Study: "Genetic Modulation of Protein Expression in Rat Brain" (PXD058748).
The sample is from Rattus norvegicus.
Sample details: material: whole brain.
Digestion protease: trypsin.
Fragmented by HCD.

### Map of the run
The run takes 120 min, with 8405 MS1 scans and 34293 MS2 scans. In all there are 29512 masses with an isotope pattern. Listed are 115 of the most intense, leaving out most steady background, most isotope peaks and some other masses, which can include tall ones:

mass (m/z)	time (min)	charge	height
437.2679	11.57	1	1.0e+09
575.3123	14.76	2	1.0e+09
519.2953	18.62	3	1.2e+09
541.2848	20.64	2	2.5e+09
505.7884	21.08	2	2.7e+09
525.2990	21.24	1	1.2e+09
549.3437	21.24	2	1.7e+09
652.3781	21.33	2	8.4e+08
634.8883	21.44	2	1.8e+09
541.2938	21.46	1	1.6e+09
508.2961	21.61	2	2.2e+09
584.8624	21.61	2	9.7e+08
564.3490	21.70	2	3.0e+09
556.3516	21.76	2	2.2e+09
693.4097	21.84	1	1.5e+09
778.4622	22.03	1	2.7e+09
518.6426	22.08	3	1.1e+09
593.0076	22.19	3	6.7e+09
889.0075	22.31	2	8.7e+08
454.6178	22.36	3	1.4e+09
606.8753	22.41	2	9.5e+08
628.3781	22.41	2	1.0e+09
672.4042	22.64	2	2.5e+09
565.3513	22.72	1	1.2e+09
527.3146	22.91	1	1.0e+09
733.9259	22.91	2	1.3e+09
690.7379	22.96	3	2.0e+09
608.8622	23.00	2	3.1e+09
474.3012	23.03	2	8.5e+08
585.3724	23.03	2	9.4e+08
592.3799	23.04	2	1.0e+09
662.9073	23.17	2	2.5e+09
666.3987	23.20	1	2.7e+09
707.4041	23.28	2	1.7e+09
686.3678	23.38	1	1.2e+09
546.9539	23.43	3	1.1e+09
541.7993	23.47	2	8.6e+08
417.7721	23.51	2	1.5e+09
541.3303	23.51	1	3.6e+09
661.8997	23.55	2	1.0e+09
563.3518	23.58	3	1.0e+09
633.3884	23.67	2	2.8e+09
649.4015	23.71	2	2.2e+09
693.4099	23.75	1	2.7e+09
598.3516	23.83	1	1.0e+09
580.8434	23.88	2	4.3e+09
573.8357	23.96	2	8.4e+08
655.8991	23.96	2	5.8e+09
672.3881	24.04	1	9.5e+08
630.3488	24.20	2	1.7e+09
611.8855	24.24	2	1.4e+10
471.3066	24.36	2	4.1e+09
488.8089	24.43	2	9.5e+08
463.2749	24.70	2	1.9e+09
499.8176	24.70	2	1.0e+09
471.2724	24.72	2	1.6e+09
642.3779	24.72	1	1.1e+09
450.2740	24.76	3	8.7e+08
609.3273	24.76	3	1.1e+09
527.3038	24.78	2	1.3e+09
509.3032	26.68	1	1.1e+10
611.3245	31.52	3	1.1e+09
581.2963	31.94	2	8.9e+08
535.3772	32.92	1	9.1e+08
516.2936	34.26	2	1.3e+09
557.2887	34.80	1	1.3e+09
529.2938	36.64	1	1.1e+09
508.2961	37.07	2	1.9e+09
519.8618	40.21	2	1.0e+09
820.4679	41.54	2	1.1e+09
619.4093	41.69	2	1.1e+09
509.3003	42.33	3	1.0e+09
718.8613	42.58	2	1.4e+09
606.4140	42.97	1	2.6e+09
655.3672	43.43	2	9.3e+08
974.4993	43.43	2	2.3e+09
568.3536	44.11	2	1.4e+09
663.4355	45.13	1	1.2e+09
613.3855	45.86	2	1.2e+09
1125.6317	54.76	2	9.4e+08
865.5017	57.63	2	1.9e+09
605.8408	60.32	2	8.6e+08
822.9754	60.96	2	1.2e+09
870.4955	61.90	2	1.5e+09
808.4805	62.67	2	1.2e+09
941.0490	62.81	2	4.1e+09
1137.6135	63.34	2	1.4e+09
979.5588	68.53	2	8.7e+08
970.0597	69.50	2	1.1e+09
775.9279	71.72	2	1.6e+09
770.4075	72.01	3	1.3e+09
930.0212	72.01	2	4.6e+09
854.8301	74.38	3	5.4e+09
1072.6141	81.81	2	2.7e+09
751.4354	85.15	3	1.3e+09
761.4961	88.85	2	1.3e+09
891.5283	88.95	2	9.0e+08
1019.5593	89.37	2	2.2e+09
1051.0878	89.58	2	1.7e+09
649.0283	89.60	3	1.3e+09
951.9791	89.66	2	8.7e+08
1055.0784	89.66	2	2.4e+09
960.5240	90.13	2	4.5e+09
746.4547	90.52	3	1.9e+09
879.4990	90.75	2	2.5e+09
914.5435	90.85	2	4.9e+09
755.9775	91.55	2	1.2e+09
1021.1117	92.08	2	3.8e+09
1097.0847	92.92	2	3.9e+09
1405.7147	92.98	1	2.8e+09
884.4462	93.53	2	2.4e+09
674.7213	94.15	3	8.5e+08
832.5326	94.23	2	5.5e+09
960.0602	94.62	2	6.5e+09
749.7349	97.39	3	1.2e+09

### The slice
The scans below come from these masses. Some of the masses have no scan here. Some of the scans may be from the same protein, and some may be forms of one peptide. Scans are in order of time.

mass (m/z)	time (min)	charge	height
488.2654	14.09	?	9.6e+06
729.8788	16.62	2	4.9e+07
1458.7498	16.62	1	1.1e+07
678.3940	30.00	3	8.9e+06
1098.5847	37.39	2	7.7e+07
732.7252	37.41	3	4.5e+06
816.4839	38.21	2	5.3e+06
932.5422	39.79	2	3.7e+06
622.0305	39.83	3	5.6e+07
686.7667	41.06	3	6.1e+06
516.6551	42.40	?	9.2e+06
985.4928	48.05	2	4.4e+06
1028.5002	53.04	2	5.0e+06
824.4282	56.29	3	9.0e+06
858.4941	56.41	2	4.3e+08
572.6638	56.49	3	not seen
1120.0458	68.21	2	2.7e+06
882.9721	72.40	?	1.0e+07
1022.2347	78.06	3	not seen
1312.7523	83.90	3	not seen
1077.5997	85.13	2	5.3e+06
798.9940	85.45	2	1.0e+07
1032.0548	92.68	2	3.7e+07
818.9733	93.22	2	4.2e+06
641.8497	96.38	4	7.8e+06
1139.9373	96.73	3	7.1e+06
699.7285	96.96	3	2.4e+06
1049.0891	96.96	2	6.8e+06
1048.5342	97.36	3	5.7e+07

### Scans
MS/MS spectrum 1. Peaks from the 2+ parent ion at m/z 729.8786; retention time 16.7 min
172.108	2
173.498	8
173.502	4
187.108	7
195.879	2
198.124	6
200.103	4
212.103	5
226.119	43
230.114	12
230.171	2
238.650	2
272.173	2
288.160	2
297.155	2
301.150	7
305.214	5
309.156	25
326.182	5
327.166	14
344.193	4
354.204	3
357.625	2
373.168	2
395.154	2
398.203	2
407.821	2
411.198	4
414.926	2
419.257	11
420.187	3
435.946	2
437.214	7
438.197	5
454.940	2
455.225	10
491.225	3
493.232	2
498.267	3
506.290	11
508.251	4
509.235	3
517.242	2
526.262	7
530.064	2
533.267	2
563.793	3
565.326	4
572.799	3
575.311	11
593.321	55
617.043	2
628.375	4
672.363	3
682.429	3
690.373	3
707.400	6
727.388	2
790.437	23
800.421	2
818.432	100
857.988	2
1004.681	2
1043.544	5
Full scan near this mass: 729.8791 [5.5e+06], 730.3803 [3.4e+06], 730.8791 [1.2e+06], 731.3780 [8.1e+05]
Candidate: [+304.2071]-NSSPQPQTQAP
Confidence in the match: secure
Competing matches: none found
Source protein: Purkinje cell protein 2 (Pcp2, A0A8I5ZW35)
Peak identities: 172.108 [int. QA-CO], 187.108 [y2], 198.124 [int. PQ-CO], 200.103 [int. QA], 212.103 [int. QT-H2O], 226.119 [int. PQ], 230.114 [int. QT], 297.155 [y3-H2O], 301.150 [int. TQA], 305.214 [whole tag], 309.156 [int. PQT-H2O], 327.166 [int. PQT], 398.203 [y4-H2O], 419.257 [b1], 455.225 [int. QPQT], 506.290 [b2], 526.262 [y5-H2O], 565.326 [a3], 575.311 [b3-H2O], 593.321 [b3], 672.363 [b4-H2O], 690.373 [b4], 790.437 [a5], 800.421 [b5-H2O], 818.432 [b5], 1043.544 [b7]

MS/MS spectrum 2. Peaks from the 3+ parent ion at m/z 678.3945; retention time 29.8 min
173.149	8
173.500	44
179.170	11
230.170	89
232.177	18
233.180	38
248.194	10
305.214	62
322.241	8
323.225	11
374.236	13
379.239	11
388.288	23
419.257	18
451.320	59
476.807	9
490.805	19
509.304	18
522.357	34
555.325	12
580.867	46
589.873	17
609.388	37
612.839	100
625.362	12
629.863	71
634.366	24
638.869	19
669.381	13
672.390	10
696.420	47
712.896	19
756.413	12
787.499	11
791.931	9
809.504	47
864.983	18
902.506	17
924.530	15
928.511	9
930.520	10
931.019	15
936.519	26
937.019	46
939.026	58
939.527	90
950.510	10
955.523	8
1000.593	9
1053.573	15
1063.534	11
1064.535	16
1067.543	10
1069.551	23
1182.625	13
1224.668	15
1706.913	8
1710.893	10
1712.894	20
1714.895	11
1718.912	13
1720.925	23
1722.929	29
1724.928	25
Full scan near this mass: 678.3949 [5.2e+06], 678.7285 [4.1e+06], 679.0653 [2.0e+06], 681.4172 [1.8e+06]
Candidate: [+304.2071]-NK[+304.2071]EEDLSSAK[+304.2071]
Confidence in the match: secure
Competing matches: none found
Source protein: Endoplasmic reticulum lectin (Erlec1, A6JQD3)
Peak identities: 305.214 [whole tag], 419.257 [b1], 451.320 [y1], 490.805 [b3++], 522.357 [y2], 555.325 [b4++], 609.388 [y3], 612.839 [b5++], 669.381 [b6++], 672.390 [p-H2O+++], 696.420 [y4], 712.896 [b7++], 756.413 [b8++], 791.931 [b9++], 809.504 [y5], 924.530 [y6], 1053.573 [y7], 1182.625 [y8], 1224.668 [b5]

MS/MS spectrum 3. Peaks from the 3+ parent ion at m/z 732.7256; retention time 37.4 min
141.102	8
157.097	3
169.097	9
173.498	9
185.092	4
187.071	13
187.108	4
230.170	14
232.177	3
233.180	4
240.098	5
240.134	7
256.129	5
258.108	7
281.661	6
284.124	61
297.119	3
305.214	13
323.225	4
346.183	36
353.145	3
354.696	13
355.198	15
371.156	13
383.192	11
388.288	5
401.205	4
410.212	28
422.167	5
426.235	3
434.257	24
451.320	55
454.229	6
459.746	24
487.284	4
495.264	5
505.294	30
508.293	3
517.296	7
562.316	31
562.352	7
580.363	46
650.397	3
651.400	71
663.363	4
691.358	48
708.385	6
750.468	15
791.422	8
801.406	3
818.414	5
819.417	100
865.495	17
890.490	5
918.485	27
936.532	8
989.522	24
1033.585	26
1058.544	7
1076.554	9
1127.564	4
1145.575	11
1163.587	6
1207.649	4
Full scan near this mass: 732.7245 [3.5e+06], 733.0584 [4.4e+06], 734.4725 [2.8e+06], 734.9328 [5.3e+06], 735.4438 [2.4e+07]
Candidate: [+304.2071]-EAGEQVASSPADVAEK[+304.2071]
Confidence in the match: secure
Competing matches: none found
Source protein: 3-hydroxyisobutyrate dehydrogenase, mitochondrial (Hibadh, P29266)
Peak identities: 141.102 [int. PA-CO], 157.097 [int. SP-CO], 169.097 [int. PA], 185.092 [int. SP], 187.071 [int. GE], 240.098 [int. EQ-H2O], 256.129 [int. SPA], 258.108 [int. EQ], 284.124 [int. PAD], 305.214 [whole tag], 371.156 [int. SPAD], 383.192 [int. PADV], 434.257 [b1], 451.320 [y1], 454.229 [int. PADVA], 487.284 [b2-H2O], 505.294 [b2], 508.293 [y7-H2O++], 517.296 [y7++], 562.316 [b3], 562.352 [y2-H2O], 580.363 [y2], 651.400 [y3], 663.363 [a4], 691.358 [b4], 750.468 [y4], 791.422 [a5], 801.406 [b5-H2O], 819.417 [b5], 865.495 [y5], 890.490 [a6], 918.485 [b6], 936.532 [y6], 989.522 [b7], 1033.585 [y7], 1058.544 [b8-H2O], 1076.554 [b8], 1145.575 [b9-H2O], 1163.587 [b9], 1207.649 [y9]

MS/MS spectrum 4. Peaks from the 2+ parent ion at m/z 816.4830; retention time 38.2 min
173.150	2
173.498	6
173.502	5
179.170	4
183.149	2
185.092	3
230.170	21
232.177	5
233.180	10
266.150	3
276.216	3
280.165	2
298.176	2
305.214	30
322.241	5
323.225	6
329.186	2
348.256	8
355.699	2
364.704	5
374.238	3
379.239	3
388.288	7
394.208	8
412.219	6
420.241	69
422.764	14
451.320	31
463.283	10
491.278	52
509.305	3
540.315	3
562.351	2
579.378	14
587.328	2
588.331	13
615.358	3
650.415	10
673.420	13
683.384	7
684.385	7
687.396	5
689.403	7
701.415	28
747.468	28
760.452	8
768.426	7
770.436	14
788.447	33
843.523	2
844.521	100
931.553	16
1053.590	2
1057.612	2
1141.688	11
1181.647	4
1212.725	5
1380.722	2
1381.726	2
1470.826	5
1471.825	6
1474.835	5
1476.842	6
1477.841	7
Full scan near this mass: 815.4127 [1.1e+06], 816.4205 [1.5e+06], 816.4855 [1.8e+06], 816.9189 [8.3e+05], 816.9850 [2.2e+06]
Candidate: [+304.2071]-DAPLSPPAQK[+304.2071]
Confidence in the match: secure
Competing matches: none found
Source protein: Rho GTPase activating protein 25 (Arhgap25, A0A8I6A5M6)
Peak identities: 185.092 [int. SP], 266.150 [int. PPA], 280.165 [int. PLS-H2O], 298.176 [int. PLS], 305.214 [whole tag], 394.208 [int. PPAQ], 420.241 [b1], 422.764 [y5++], 451.320 [y1], 463.283 [a2], 491.278 [b2], 562.351 [y2-NH3], 579.378 [y2], 588.331 [b3], 650.415 [y3], 673.420 [a4], 701.415 [b4], 747.468 [y4], 760.452 [a5], 770.436 [b5-H2O], 788.447 [b5], 844.521 [y5], 931.553 [y6], 1053.590 [b8], 1141.688 [y8], 1181.647 [b9], 1212.725 [y9]

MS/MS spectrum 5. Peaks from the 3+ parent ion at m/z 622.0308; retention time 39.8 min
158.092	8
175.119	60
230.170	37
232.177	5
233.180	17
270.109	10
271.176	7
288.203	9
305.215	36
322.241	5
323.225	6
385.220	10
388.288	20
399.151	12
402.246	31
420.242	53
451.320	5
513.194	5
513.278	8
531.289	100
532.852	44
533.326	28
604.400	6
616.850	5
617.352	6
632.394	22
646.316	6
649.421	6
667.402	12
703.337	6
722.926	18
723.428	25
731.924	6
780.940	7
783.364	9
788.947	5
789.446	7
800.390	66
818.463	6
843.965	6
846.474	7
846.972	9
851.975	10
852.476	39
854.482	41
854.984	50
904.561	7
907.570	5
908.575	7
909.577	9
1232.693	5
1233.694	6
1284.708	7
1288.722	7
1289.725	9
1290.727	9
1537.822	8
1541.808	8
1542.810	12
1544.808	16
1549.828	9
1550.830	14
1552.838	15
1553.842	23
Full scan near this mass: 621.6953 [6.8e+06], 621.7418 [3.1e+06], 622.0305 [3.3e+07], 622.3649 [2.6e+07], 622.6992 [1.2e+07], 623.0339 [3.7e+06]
Candidate: [+304.2071]-DLVK[+304.2071]PGDENLR
Confidence in the match: secure
Competing matches: none found
Source protein: GRIP1-associated protein 1 (Gripap1, Q9JHZ4)
Peak identities: 158.092 [y1-NH3], 175.119 [y1], 270.109 [int. PGD], 271.176 [y2-NH3], 288.203 [y2], 305.215 [whole tag], 385.220 [y3-NH3], 399.151 [int. PGDE], 402.246 [y3], 420.242 [b1], 513.194 [int. PGDEN], 513.278 [y4-H2O], 531.289 [y4], 532.852 [b4++], 533.326 [b2], 604.400 [a3], 616.850 [y8++], 617.352 [y8++ isotope], 632.394 [b3], 646.316 [y5], 667.402 [b7++], 703.337 [y6], 722.926 [y10++], 723.428 [y10++ isotope], 731.924 [b8++], 783.364 [y7-NH3], 788.947 [b9++], 789.446 [b9++ isotope], 800.390 [y7], 1232.693 [y8], 1233.694 [y8 isotope]

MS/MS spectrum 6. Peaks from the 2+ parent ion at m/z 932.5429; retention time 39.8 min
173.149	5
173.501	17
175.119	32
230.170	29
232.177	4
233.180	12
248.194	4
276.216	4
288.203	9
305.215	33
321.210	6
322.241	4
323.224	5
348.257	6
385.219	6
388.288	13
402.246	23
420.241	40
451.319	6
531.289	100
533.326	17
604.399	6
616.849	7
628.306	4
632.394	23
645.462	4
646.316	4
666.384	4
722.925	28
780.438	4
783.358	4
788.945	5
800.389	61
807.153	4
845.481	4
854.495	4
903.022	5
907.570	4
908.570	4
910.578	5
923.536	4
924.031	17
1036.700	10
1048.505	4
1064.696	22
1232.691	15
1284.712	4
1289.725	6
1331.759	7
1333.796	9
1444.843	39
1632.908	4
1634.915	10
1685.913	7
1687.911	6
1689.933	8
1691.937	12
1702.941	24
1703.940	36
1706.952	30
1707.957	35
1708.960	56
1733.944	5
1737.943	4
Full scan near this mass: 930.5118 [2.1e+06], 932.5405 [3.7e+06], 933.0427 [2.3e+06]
The same neutral mass as scan 5, in a different charge state and at about the same time. The peaks in common include scan 5's y2, y3, y4, y5, y7, y8, y8++ and y10++.
Candidate: [+304.2071]-DLVK[+304.2071]PGDENLR
Confidence in the match: secure
Competing matches: none found
Source protein: GRIP1-associated protein 1 (Gripap1, Q9JHZ4)
Peak identities: 175.119 [y1], 288.203 [y2], 305.215 [whole tag], 385.219 [y3-NH3], 402.246 [y3], 420.241 [b1], 531.289 [y4], 533.326 [b2], 604.399 [a3], 616.849 [y8++], 628.306 [y5-H2O], 632.394 [b3], 645.462 [int. LVK[+304.2071]], 646.316 [y5], 666.384 [y9++], 722.925 [y10++], 780.438 [b9-NH3++], 783.358 [y7-NH3], 788.945 [b9++], 800.389 [y7], 845.481 [b10++], 923.536 [p-H2O++], 924.031 [p-NH3++], 1036.700 [a4], 1064.696 [b4], 1232.691 [y8], 1331.759 [y9], 1333.796 [b7], 1444.843 [y10]

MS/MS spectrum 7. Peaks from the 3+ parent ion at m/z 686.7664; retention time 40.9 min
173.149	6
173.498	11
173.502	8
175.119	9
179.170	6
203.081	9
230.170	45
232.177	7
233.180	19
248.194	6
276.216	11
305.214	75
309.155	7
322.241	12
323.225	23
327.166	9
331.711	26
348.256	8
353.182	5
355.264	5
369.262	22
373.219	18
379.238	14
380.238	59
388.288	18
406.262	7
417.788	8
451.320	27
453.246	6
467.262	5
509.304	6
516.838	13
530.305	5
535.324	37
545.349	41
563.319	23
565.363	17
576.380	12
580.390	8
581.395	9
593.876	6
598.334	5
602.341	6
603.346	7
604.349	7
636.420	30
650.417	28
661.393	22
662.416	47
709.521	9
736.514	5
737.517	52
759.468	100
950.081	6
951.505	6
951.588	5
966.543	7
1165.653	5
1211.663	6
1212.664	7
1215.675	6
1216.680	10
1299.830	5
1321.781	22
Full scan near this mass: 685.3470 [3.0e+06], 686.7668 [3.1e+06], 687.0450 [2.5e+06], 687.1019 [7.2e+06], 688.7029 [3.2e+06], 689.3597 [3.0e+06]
Candidate: [+304.2071]-K[+304.2071]PPTGPLPPNK[+304.2071]
Confidence in the match: secure
Competing matches: none found
Source protein: Protein PRRC2A (Prrc2a, Q6MG48)
Peak identities: 305.214 [whole tag], 309.155 [int. PPN], 331.711 [y3++], 353.182 [int. PPTG], 369.262 [b1++], 380.238 [y4++], 417.788 [b2++], 451.320 [y1], 516.838 [b4++], 545.349 [b5++], 563.319 [int. PPTGPL], 565.363 [y2], 593.876 [b6++], 604.349 [y9-NH3++], 650.417 [b7++], 661.393 [y10++], 662.416 [y3], 709.521 [a1], 737.517 [b1], 759.468 [y4], 1299.830 [b7], 1321.781 [y10]

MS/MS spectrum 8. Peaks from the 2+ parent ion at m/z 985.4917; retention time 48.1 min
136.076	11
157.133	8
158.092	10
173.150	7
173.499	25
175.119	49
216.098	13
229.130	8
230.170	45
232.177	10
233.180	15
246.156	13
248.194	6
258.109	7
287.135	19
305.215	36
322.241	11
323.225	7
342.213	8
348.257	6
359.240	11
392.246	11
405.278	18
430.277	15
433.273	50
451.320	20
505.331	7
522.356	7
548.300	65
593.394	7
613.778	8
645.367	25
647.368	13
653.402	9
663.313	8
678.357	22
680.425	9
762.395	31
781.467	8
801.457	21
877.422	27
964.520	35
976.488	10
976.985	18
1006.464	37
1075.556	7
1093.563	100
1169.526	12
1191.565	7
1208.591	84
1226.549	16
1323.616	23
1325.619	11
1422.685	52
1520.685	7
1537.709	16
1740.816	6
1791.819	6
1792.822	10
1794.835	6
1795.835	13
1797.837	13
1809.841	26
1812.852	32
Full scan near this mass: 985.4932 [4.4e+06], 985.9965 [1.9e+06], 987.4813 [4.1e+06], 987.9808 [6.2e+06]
Candidate: [+304.2071]-QDVDDEYGVSQALAR
Confidence in the match: secure
Competing matches: none found
Source protein: SWI/SNF-related matrix-associated actin-dependent regulator of chromatin subfamily A member 4 (Smarca4, Q8K1P7)
Peak identities: 136.076 [Y immonium], 158.092 [y1-NH3], 175.119 [y1], 216.098 [int. SQ], 229.130 [y2-NH3], 246.156 [y2], 287.135 [int. SQA], 305.215 [whole tag], 342.213 [y3-NH3], 359.240 [y3], 405.278 [a1], 430.277 [y4], 433.273 [b1], 548.300 [b2], 645.367 [y6], 647.368 [b3], 762.395 [b4], 801.457 [y8], 877.422 [b5], 964.520 [y9], 976.488 [p-H2O++], 976.985 [p-NH3++], 1006.464 [b6], 1075.556 [y10-H2O], 1093.563 [y10], 1169.526 [b7], 1191.565 [y11-NH3], 1208.591 [y11], 1226.549 [b8], 1323.616 [y12], 1325.619 [b9], 1422.685 [y13], 1520.685 [y14-NH3], 1537.709 [y14]

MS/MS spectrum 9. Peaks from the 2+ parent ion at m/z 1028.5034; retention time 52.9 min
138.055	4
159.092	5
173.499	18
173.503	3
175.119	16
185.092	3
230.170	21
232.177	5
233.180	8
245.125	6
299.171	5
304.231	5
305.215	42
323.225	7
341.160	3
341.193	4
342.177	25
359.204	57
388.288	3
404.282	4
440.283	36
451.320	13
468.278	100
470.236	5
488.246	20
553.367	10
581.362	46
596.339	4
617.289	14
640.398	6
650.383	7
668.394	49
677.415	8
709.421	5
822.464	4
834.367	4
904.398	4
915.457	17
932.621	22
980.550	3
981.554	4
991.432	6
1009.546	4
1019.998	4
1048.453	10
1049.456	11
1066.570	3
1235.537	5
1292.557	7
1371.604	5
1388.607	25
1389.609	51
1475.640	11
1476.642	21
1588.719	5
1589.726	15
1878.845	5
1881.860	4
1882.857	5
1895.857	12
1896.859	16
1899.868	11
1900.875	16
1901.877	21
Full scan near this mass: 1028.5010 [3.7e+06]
Candidate: [+304.2071]-YLSPGWGSASEEEPSR
Confidence in the match: secure
Competing matches: none found
Source protein: La ribonucleoprotein domain family, member 6 (Predicted) (Larp6, A6J549)
Peak identities: 159.092 [W immonium], 175.119 [y1], 185.092 [int. SP], 245.125 [y2-NH3], 305.215 [whole tag], 341.160 [int. PGW], 341.193 [y3-H2O], 342.177 [y3-NH3], 359.204 [y3], 440.283 [a1], 468.278 [b1], 470.236 [y4-H2O], 488.246 [y4], 553.367 [a2], 581.362 [b2], 617.289 [y5], 640.398 [a3], 650.383 [b3-H2O], 668.394 [b3], 822.464 [b5], 904.398 [y8], 991.432 [y9], 1048.453 [y10], 1049.456 [y10 isotope], 1388.607 [y13], 1475.640 [y14], 1588.719 [y15]

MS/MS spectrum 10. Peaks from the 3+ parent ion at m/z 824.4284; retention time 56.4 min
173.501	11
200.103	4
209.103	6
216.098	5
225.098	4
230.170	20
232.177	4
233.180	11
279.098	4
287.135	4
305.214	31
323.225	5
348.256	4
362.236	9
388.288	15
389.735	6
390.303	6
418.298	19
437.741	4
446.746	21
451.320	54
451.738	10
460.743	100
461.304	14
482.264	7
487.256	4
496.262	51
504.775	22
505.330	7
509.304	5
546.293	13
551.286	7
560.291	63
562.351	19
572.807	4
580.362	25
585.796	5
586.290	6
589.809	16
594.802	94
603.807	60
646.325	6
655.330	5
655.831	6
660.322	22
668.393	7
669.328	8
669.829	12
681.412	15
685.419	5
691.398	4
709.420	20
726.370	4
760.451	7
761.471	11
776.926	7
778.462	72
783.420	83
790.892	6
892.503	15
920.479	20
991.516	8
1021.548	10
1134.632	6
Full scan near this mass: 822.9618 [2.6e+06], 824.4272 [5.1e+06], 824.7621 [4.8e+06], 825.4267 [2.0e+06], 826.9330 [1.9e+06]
Candidate: [+304.2071]-LSYDHAQSMIENPTEK[+304.2071]
Confidence in the match: secure
Competing matches: none found
Source protein: DIS3-like exonuclease 2 (Dis3l2, A0A0G2K6W6)
Peak identities: 200.103 [int. AQ], 209.103 [int. HA], 216.098 [int. QS], 279.098 [int. YD], 287.135 [int. AQS], 305.214 [whole tag], 389.735 [y4++], 390.303 [a1], 418.298 [b1], 451.320 [y1], 451.738 [b5-H2O++], 460.743 [b5++], 487.256 [b6-H2O++], 496.262 [b6++], 505.330 [b2], 551.286 [b7-H2O++], 560.291 [b7++], 562.351 [y2-H2O], 580.362 [y2], 594.802 [b8-H2O++], 603.807 [b8++], 660.322 [b9-H2O++], 668.393 [b3], 669.328 [b9++], 669.829 [b9++ isotope], 681.412 [y3], 760.451 [y4-H2O], 778.462 [y4], 783.420 [b4], 892.503 [y5], 920.479 [b5], 991.516 [b6], 1021.548 [y6], 1134.632 [y7]

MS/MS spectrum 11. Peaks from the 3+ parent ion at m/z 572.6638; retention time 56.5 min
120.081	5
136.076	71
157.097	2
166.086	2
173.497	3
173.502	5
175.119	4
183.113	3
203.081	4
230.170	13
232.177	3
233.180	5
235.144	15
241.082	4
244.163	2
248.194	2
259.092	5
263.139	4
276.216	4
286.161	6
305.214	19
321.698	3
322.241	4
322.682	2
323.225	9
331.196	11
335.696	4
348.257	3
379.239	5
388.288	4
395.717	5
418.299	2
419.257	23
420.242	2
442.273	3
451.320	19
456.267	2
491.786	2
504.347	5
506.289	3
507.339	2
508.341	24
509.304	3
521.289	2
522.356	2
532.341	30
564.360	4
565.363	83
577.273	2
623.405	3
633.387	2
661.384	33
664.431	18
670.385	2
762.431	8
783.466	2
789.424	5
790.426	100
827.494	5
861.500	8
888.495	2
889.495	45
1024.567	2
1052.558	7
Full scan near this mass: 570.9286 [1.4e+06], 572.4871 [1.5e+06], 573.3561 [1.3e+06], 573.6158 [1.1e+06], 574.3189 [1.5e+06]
Candidate: [+304.2071]-NIEEVYVGGK[+304.2071]
Confidence in the match: secure
Competing matches: none found
Source protein: Guanine deaminase (Gda, F7E134)
Peak identities: 136.076 [Y immonium], 157.097 [int. VG], 235.144 [int. VY-CO], 241.082 [int. EE-H2O], 259.092 [int. EE], 263.139 [int. VY], 305.214 [whole tag], 419.257 [b1], 451.320 [y1], 504.347 [a2], 508.341 [y2], 532.341 [b2], 565.363 [y3], 633.387 [a3], 661.384 [b3], 664.431 [y4], 762.431 [a4], 790.426 [b4], 827.494 [y5], 861.500 [a5], 889.495 [b5], 1024.567 [a6], 1052.558 [b6]

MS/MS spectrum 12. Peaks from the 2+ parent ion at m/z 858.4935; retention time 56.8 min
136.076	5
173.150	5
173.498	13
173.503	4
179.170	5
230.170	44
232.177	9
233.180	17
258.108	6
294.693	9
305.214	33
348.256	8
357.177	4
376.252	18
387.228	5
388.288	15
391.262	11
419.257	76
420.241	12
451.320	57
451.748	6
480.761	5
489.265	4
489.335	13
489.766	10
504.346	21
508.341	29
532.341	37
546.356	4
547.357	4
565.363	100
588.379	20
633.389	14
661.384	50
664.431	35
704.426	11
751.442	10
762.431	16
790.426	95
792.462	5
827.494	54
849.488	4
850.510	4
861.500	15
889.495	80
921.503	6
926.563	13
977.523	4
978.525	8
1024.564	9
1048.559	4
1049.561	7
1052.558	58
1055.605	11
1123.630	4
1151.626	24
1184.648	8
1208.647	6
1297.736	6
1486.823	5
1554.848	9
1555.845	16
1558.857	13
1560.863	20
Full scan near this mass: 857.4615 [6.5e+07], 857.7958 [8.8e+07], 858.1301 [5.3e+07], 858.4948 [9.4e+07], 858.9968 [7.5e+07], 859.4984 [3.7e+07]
Same neutral mass as scan 11, in a different charge state and at about the same time. Recurring here: that scan's b4, b5, b6, y1, y2, y3, y4 and y5.
Candidate: [+304.2071]-NIEEVYVGGK[+304.2071]
Confidence in the match: secure
Competing matches: none found
Source protein: Guanine deaminase (Gda, F7E134)
Peak identities: 136.076 [Y immonium], 305.214 [whole tag], 391.262 [a1], 419.257 [b1], 451.320 [y1], 504.346 [a2], 508.341 [y2], 532.341 [b2], 565.363 [y3], 633.389 [a3], 661.384 [b3], 664.431 [y4], 762.431 [a4], 790.426 [b4], 827.494 [y5], 849.488 [p-H2O++], 861.500 [a5], 889.495 [b5], 926.563 [y6], 1024.564 [a6], 1052.558 [b6], 1055.605 [y7], 1123.630 [a7], 1151.626 [b7], 1184.648 [y8], 1208.647 [b8], 1297.736 [y9]

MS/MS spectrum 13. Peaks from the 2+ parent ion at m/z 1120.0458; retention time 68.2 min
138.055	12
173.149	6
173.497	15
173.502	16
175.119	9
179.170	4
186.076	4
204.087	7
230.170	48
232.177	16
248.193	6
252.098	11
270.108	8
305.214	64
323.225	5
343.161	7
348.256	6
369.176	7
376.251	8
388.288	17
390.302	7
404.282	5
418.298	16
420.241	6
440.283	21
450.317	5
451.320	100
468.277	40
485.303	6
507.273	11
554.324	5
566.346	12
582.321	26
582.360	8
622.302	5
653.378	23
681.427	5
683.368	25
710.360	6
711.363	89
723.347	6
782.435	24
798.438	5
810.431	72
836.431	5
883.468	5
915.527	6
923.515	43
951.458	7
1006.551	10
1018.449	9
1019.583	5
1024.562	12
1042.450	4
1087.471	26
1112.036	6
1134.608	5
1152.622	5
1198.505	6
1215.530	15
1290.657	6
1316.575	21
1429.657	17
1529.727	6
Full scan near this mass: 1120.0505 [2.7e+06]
Candidate: [+304.2071]-SDDTLDEEDSFVMK[+304.2071]
Confidence in the match: probable
Competing matches: none found
Source protein: Death-associated protein kinase 1 (Dapk1, A0A0G2K5V8)
Peak identities: 305.214 [whole tag], 451.320 [y1], 507.273 [b2], 582.360 [y2], 622.302 [b3], 681.427 [y3], 723.347 [b4], 836.431 [b5], 915.527 [y5], 951.458 [b6]

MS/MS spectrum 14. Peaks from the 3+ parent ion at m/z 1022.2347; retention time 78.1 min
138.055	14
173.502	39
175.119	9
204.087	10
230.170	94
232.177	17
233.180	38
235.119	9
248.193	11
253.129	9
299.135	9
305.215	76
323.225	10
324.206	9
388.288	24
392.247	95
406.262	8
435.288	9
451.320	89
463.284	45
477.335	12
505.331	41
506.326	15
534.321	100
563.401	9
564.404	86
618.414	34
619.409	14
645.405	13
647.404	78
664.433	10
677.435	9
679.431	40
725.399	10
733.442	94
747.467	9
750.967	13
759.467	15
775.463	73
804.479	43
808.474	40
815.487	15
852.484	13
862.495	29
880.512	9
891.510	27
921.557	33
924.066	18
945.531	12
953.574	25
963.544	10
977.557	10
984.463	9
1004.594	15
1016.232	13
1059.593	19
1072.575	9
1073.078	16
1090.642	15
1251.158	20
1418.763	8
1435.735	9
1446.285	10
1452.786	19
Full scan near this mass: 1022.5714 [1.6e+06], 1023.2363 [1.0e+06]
Candidate: [+304.2071]-SAALQSTQSQEEFK[+304.2071]LEDLK[+304.2071]
Confidence in the match: secure
Competing matches: none found
Source protein: Axin interactor, dorsalization-associated protein (Aida, B1WBV1)
Peak identities: 305.215 [whole tag], 392.247 [b1], 435.288 [a2], 451.320 [y1], 463.284 [b2], 506.326 [a3], 534.321 [b3], 564.404 [y2], 619.409 [a4], 647.404 [b4], 677.435 [y6++], 679.431 [y3], 747.467 [a5], 750.967 [y7++], 775.463 [b5], 808.474 [y4], 815.487 [y8++], 862.495 [b6], 921.557 [y5], 945.531 [b7-H2O], 963.544 [b7], 1016.232 [p-H2O+++], 1072.575 [b14++], 1073.078 [b14++ isotope], 1251.158 [b17++], 1435.735 [b11]

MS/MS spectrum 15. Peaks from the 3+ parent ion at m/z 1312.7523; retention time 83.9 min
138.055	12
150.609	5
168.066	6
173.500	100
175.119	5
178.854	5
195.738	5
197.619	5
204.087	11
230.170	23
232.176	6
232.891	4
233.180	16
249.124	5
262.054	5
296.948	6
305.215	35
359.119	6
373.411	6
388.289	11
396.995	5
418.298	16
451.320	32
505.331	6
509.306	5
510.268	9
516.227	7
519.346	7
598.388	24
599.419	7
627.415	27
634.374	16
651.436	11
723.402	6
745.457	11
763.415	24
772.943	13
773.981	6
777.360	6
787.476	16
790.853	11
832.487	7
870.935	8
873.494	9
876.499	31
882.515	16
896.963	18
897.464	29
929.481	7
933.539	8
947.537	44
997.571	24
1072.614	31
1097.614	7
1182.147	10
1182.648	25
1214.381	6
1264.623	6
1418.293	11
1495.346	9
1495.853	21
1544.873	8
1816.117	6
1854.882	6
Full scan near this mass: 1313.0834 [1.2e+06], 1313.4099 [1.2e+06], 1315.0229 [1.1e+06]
Candidate: [+304.2071]-LTDELAPPK[+304.2071]PPLPEGEVPPPRPPPPEEK[+304.2071]
Confidence in the match: probable
Competing matches: none found
Source protein: Vinculin (Vcl, P85972)
Peak identities: 305.215 [whole tag], 418.298 [b1], 451.320 [y1], 519.346 [b2], 627.415 [int. PPK[+304.2071]], 634.374 [b3], 763.415 [b4], 772.943 [y11++], 787.476 [b9++], 876.499 [b5], 947.537 [b6], 1097.614 [y7], 1182.147 [y19++], 1182.648 [y19++ isotope], 1495.346 [y22++], 1495.853 [y22++ isotope], 1544.873 [y11]

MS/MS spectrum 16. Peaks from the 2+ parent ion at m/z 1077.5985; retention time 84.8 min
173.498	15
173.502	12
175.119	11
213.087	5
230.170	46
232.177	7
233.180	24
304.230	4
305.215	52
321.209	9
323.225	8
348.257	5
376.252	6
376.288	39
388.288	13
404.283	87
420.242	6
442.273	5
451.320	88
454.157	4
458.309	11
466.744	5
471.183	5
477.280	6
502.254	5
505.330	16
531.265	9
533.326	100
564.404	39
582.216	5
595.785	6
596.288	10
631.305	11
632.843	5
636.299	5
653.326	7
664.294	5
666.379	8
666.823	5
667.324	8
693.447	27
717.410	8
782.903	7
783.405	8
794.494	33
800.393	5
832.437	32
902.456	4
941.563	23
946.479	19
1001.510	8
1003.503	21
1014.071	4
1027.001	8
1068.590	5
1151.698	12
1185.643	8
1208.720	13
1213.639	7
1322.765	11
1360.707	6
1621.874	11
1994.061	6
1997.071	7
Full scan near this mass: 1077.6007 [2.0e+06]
Candidate: [+304.2071]-VEPSDNGPLFTELK[+304.2071]
Confidence in the match: secure
Competing matches: none found
Source protein: non-specific serine/threonine protein kinase (Vrk1, A0A8I5XW39)
Peak identities: 305.215 [whole tag], 376.288 [a1], 404.283 [b1], 451.320 [y1], 471.183 [int. PSDNG], 505.330 [a2], 533.326 [b2], 564.404 [y2], 693.447 [y3], 717.410 [b4], 794.494 [y4], 832.437 [b5], 941.563 [y5], 946.479 [b6], 1003.503 [b7], 1068.590 [p-H2O++], 1151.698 [y7], 1185.643 [a9], 1208.720 [y8], 1213.639 [b9], 1322.765 [y9], 1360.707 [b10], 1621.874 [y12]

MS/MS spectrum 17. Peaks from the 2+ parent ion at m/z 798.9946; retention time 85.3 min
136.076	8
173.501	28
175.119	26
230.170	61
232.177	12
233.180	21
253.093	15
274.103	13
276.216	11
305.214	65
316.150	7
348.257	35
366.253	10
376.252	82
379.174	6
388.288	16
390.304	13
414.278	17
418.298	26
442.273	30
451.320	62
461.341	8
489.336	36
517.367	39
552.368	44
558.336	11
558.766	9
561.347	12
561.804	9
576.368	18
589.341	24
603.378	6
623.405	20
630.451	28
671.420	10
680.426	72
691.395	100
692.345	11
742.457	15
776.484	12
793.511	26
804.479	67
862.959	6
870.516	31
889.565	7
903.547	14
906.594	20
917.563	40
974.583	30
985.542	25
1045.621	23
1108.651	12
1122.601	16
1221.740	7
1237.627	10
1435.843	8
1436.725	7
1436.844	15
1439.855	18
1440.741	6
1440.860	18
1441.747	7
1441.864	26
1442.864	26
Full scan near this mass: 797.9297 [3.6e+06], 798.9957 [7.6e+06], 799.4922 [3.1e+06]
Candidate: [+304.2071]-ALSDLIGATK[+304.2071]
Confidence in the match: secure
Competing matches: none found
Source protein: Talin 2 (Tln2, D3ZA84)
Peak identities: 305.214 [whole tag], 316.150 [int. LSD], 348.257 [a1], 376.252 [b1], 451.320 [y1], 461.341 [a2], 489.336 [b2], 552.368 [y2], 576.368 [b3], 623.405 [y3], 680.426 [y4], 691.395 [b4], 776.484 [y5-NH3], 793.511 [y5], 804.479 [b5], 889.565 [y6-NH3], 906.594 [y6], 917.563 [b6], 974.583 [b7], 1045.621 [b8], 1108.651 [y8], 1221.740 [y9]
Probable second peptide in the scan: [+304.2071]-IVITGDAALDHDQALAQAIR [z=3] - 175.119 [y1], 517.367 [b2], 558.336 [y5], 630.451 [b3], 671.420 [y6], 742.457 [y7], 870.516 [y8], 903.547 [b6], 985.542 [y9], 1122.601 [y10], 1237.627 [y11]

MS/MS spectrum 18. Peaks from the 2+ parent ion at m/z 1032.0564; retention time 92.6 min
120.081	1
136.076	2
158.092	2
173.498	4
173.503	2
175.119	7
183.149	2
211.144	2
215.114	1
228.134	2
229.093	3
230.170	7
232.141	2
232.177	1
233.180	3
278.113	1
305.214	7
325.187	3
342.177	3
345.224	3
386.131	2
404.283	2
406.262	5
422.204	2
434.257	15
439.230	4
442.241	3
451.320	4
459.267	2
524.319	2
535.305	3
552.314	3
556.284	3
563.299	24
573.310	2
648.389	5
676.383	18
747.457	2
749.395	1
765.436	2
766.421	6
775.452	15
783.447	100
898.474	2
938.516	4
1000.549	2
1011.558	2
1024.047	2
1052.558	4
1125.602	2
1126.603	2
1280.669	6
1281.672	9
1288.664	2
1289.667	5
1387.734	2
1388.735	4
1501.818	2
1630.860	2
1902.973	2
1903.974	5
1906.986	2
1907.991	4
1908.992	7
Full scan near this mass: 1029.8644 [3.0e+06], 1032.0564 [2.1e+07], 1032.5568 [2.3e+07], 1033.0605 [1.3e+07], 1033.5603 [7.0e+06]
Candidate: [+304.2071]-EEIVYNLDPLNNLGR
Confidence in the match: secure
Competing matches: none found
Source protein: Complement C4 (C4, P08649)
Peak identities: 136.076 [Y immonium], 158.092 [y1-NH3], 175.119 [y1], 183.149 [int. PL-CO], 211.144 [int. PL], 215.114 [y2-NH3], 228.134 [int. NL], 229.093 [int. NN], 232.141 [y2], 278.113 [int. YN], 305.214 [whole tag], 325.187 [int. PLN], 342.177 [int. LNN], 345.224 [y3], 406.262 [a1], 434.257 [b1], 439.230 [int. PLNN], 442.241 [y4-NH3], 459.267 [y4], 535.305 [a2], 552.314 [int. PLNNL], 556.284 [y5-NH3], 563.299 [b2], 573.310 [y5], 648.389 [a3], 676.383 [b3], 747.457 [a4], 766.421 [y7-NH3], 775.452 [b4], 783.447 [y7], 898.474 [y8], 938.516 [b5], 1011.558 [y9], 1052.558 [b6], 1125.602 [y10], 1280.669 [b8], 1281.672 [b8 isotope], 1288.664 [y11], 1387.734 [y12]

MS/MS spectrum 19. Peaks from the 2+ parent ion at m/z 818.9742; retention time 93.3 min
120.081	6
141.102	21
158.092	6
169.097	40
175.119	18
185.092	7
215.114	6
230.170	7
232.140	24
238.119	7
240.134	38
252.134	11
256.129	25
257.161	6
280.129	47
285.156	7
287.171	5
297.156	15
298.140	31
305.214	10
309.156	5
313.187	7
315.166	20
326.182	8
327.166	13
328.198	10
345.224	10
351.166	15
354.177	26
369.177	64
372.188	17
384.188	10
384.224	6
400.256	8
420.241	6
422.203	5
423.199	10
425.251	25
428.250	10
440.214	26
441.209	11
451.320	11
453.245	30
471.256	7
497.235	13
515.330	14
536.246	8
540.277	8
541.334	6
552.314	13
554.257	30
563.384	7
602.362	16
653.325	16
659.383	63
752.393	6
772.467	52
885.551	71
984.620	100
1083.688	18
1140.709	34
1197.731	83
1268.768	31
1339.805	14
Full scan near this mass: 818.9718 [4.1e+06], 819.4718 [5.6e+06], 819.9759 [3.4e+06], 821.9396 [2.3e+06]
Candidate: [+42.0106]-ASPAAGGVVIIGSGLIGR
Confidence in the match: secure
Competing matches: none found
Source protein: Lambda-crystallin homolog (Cryl1, Q811X6)
Peak identities: 141.102 [int. PA-CO], 158.092 [y1-NH3], 169.097 [int. PA], 175.119 [y1], 185.092 [int. SP], 215.114 [y2-NH3], 232.140 [y2], 238.119 [int. SPA-H2O], 240.134 [int. PAA], 256.129 [int. SPA], 280.129 [b3-H2O], 285.156 [int. AGGV], 297.156 [int. PAAG], 298.140 [b3], 313.187 [int. GGVV], 315.166 [int. IGSG], 327.166 [int. SPAA], 328.198 [y3-NH3], 345.224 [y3], 351.166 [b4-H2O], 354.177 [int. PAAGG], 369.177 [b4], 422.203 [b5-H2O], 440.214 [b5], 453.245 [int. PAAGGV], 497.235 [b6], 515.330 [y5], 536.246 [b7-H2O], 554.257 [b7], 602.362 [y6], 653.325 [b8], 659.383 [y7], 752.393 [b9], 772.467 [y8], 885.551 [y9], 984.620 [y10], 1083.688 [y11], 1140.709 [y12], 1197.731 [y13], 1268.768 [y14], 1339.805 [y15]

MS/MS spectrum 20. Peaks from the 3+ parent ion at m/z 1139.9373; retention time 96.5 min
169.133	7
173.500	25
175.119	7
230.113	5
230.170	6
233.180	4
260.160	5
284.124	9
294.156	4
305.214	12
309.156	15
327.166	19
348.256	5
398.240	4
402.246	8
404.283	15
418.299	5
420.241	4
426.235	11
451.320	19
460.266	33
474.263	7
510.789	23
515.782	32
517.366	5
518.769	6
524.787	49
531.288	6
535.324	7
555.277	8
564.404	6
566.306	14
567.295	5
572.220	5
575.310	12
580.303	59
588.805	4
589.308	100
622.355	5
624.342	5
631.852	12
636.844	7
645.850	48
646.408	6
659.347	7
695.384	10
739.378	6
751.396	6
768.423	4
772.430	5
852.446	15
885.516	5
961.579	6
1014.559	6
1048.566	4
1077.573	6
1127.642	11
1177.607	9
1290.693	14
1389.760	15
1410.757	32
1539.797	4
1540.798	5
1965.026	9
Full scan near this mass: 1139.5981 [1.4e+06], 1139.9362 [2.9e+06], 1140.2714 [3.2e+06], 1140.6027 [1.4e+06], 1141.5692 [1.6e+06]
Candidate: [+304.2071]-VMSEM[+15.9949]LTELVPTQVEPADLELLQELNR
Confidence in the match: probable
Competing matches: none found
Source protein: Target of myb1 homolog (Chicken), isoform CRA_a (Tom1, A6JY95)
Peak identities: 175.119 [y1], 305.214 [whole tag], 402.246 [y3], 404.283 [b1], 531.288 [y4], 535.324 [b2], 622.355 [b3], 659.347 [y5], 751.396 [b4], 772.430 [y6], 885.516 [y7], 1014.559 [y8], 1048.566 [b7-CH4SO], 1127.642 [y9], 1177.607 [b8-CH4SO], 1290.693 [b9-CH4SO], 1389.760 [b10-CH4SO], 1410.757 [y12], 1539.797 [y13], 1540.798 [y13 isotope], 1965.026 [y17]

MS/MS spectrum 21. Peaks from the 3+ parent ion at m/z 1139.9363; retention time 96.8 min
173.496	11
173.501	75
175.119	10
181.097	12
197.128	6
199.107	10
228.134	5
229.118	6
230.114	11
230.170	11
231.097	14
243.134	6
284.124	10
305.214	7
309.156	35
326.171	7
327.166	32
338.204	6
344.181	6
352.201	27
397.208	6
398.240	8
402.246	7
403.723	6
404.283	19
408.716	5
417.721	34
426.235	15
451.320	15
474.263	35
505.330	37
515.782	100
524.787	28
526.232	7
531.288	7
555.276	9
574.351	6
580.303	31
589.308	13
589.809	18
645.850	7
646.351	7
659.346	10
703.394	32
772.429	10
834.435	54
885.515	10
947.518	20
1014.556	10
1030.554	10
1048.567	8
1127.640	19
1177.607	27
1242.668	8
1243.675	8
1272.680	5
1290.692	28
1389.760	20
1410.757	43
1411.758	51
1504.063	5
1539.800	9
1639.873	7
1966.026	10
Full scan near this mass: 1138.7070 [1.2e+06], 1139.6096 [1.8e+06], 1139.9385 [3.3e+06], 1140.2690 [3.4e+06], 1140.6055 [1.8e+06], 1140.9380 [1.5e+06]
Same precursor as scan 20 and at about the same time. The peaks in common include scan 20's y4, y5, y6, y7, y8, y9, y12 and y13.
Candidate: [+304.2071]-VMSEM[+15.9949]LTELVPTQVEPADLELLQELNR
Confidence in the match: favoured
Competing matches: [+304.2071]-VM[+15.9949]SEMLTELVPTQVEPADLELLQELNR [outside chance]
Same sequence; the site is what is uncertain.
Source protein: Target of myb1 homolog (Chicken), isoform CRA_a (Tom1, A6JY95)
Peak identities for the leading candidate: 175.119 [y1], 305.214 [whole tag], 402.246 [y3], 404.283 [b1], 531.288 [y4], 659.346 [y5], 772.429 [y6], 834.435 [b5-CH4SO], 885.515 [y7], 947.518 [b6-CH4SO], 1014.556 [y8], 1048.567 [b7-CH4SO], 1127.640 [y9], 1177.607 [b8-CH4SO], 1242.668 [y10], 1243.675 [y10 isotope], 1290.692 [b9-CH4SO], 1389.760 [b10-CH4SO], 1410.757 [y12], 1411.758 [y12 isotope], 1539.800 [y13]

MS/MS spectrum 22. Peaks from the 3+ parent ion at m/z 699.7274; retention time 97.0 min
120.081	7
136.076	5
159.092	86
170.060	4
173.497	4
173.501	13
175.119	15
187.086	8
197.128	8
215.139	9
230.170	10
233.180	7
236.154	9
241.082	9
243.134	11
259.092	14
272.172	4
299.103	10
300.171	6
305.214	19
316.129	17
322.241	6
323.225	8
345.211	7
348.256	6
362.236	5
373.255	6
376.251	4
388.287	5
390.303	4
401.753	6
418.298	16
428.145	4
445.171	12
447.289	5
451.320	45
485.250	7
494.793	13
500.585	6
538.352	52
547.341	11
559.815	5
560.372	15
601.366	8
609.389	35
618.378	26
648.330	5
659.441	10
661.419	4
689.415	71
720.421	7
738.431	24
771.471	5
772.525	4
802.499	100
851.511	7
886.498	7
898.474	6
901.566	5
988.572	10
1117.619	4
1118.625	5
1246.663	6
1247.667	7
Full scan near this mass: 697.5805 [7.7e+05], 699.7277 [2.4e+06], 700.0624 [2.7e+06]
Candidate: [+304.2071]-IEAALWEEIEASK[+304.2071]
Confidence in the match: secure
Competing matches: none found
Source protein: Large ribosomal subunit protein bL19m (Mrpl19, A6IAH2)
Peak identities: 159.092 [W immonium], 215.139 [int. EI-CO], 241.082 [int. EE-H2O], 243.134 [int. EI], 259.092 [int. EE], 300.171 [int. LW], 305.214 [whole tag], 316.129 [int. WE], 390.303 [a1], 418.298 [b1], 445.171 [int. WEE], 451.320 [y1], 538.352 [y2], 547.341 [b2], 609.389 [y3], 618.378 [b3], 661.419 [a4], 689.415 [b4], 720.421 [y4-H2O], 738.431 [y4], 802.499 [b5], 851.511 [y5], 988.572 [b6], 1117.619 [b7], 1118.625 [b7 isotope], 1246.663 [b8], 1247.667 [b8 isotope]

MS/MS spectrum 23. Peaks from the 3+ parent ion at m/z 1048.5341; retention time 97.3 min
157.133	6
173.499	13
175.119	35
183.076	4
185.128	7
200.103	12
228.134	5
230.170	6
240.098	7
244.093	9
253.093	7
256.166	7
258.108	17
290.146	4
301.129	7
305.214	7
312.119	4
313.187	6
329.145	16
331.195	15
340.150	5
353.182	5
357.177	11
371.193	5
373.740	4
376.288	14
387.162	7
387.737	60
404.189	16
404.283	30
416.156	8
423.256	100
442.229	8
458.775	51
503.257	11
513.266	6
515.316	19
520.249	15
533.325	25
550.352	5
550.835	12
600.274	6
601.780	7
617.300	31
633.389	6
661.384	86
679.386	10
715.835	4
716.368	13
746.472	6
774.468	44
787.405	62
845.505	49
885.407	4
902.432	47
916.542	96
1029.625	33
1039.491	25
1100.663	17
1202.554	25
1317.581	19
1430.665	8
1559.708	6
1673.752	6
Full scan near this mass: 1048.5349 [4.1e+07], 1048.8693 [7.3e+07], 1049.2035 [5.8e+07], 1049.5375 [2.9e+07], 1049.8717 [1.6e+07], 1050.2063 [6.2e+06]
Candidate: [+304.2071]-VEQIAAIAQELNELDYHDAVNVNDR
Confidence in the match: secure
Competing matches: none found
Source protein: Actinin alpha 2 (Actn2, A0A8I6ARF4)
Peak identities: 157.133 [int. IA-CO], 175.119 [y1], 185.128 [int. IA], 200.103 [int. AQ], 228.134 [int. LN], 240.098 [int. EQ-H2O], 244.093 [int. NE], 253.093 [int. HD], 256.166 [int. IAA], 258.108 [int. EQ], 290.146 [y2], 301.129 [int. YH], 305.214 [whole tag], 313.187 [int. QIA], 329.145 [int. AQE], 353.182 [int. EQI-H2O], 357.177 [int. ELN], 371.193 [int. EQI], 376.288 [a1], 387.162 [y3-NH3], 404.189 [y3], 404.283 [b1], 416.156 [int. DYH], 442.229 [int. EQIA], 503.257 [y4], 515.316 [b2-H2O], 520.249 [y9++], 533.325 [b2], 600.274 [y5-NH3], 601.780 [y10++], 617.300 [y5], 633.389 [a3], 661.384 [b3], 715.835 [y12++], 716.368 [y6], 746.472 [a4], 774.468 [b4], 787.405 [y7], 845.505 [b5], 885.407 [y8-NH3], 902.432 [y8], 916.542 [b6], 1029.625 [b7], 1039.491 [y9], 1100.663 [b8], 1202.554 [y10], 1317.581 [y11], 1430.665 [y12], 1559.708 [y13], 1673.752 [y14]

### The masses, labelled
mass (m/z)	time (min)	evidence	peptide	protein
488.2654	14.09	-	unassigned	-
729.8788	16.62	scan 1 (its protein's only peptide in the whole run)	[+304.2071]-NSSPQPQTQAP	Pcp2 (rests on one peptide)
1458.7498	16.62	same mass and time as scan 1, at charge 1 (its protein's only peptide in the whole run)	[+304.2071]-NSSPQPQTQAP	Pcp2 (rests on one peptide)
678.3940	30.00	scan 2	[+304.2071]-NK[+304.2071]EEDLSSAK[+304.2071]	Erlec1
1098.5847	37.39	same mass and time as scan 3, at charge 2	[+304.2071]-EAGEQVASSPADVAEK[+304.2071]	Hibadh
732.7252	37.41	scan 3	[+304.2071]-EAGEQVASSPADVAEK[+304.2071]	Hibadh
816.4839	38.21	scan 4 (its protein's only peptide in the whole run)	[+304.2071]-DAPLSPPAQK[+304.2071]	Arhgap25 (rests on one peptide)
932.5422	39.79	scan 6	[+304.2071]-DLVK[+304.2071]PGDENLR	Gripap1
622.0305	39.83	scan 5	[+304.2071]-DLVK[+304.2071]PGDENLR	Gripap1
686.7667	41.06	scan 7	[+304.2071]-K[+304.2071]PPTGPLPPNK[+304.2071]	Prrc2a
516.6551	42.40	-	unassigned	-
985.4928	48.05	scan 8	[+304.2071]-QDVDDEYGVSQALAR	Smarca4
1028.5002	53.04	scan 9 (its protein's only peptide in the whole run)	[+304.2071]-YLSPGWGSASEEEPSR	Larp6 (rests on one peptide)
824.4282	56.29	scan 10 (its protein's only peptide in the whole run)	[+304.2071]-LSYDHAQSMIENPTEK[+304.2071]	Dis3l2 (rests on one peptide)
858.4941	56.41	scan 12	[+304.2071]-NIEEVYVGGK[+304.2071]	Gda
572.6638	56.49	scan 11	[+304.2071]-NIEEVYVGGK[+304.2071]	Gda
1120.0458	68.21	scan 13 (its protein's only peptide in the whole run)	[+304.2071]-SDDTLDEEDSFVMK[+304.2071]	Dapk1 (rests on one peptide)
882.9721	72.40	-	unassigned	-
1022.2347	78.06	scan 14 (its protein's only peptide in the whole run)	[+304.2071]-SAALQSTQSQEEFK[+304.2071]LEDLK[+304.2071]	Aida (rests on one peptide)
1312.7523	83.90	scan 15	[+304.2071]-LTDELAPPK[+304.2071]PPLPEGEVPPPRPPPPEEK[+304.2071]	Vcl
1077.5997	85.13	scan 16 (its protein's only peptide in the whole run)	[+304.2071]-VEPSDNGPLFTELK[+304.2071]	Vrk1 (rests on one peptide)
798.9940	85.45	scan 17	[+304.2071]-ALSDLIGATK[+304.2071]	Tln2
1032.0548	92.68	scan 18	[+304.2071]-EEIVYNLDPLNNLGR	C4
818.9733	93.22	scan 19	[+42.0106]-ASPAAGGVVIIGSGLIGR	Cryl1
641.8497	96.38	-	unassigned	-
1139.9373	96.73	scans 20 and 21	[+304.2071]-VMSEM[+15.9949]LTELVPTQVEPADLELLQELNR	Tom1
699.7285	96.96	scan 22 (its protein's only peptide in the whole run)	[+304.2071]-IEAALWEEIEASK[+304.2071]	Mrpl19 (rests on one peptide)
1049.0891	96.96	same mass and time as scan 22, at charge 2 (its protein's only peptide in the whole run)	[+304.2071]-IEAALWEEIEASK[+304.2071]	Mrpl19 (rests on one peptide)
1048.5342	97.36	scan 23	[+304.2071]-VEQIAAIAQELNELDYHDAVNVNDR	Actn2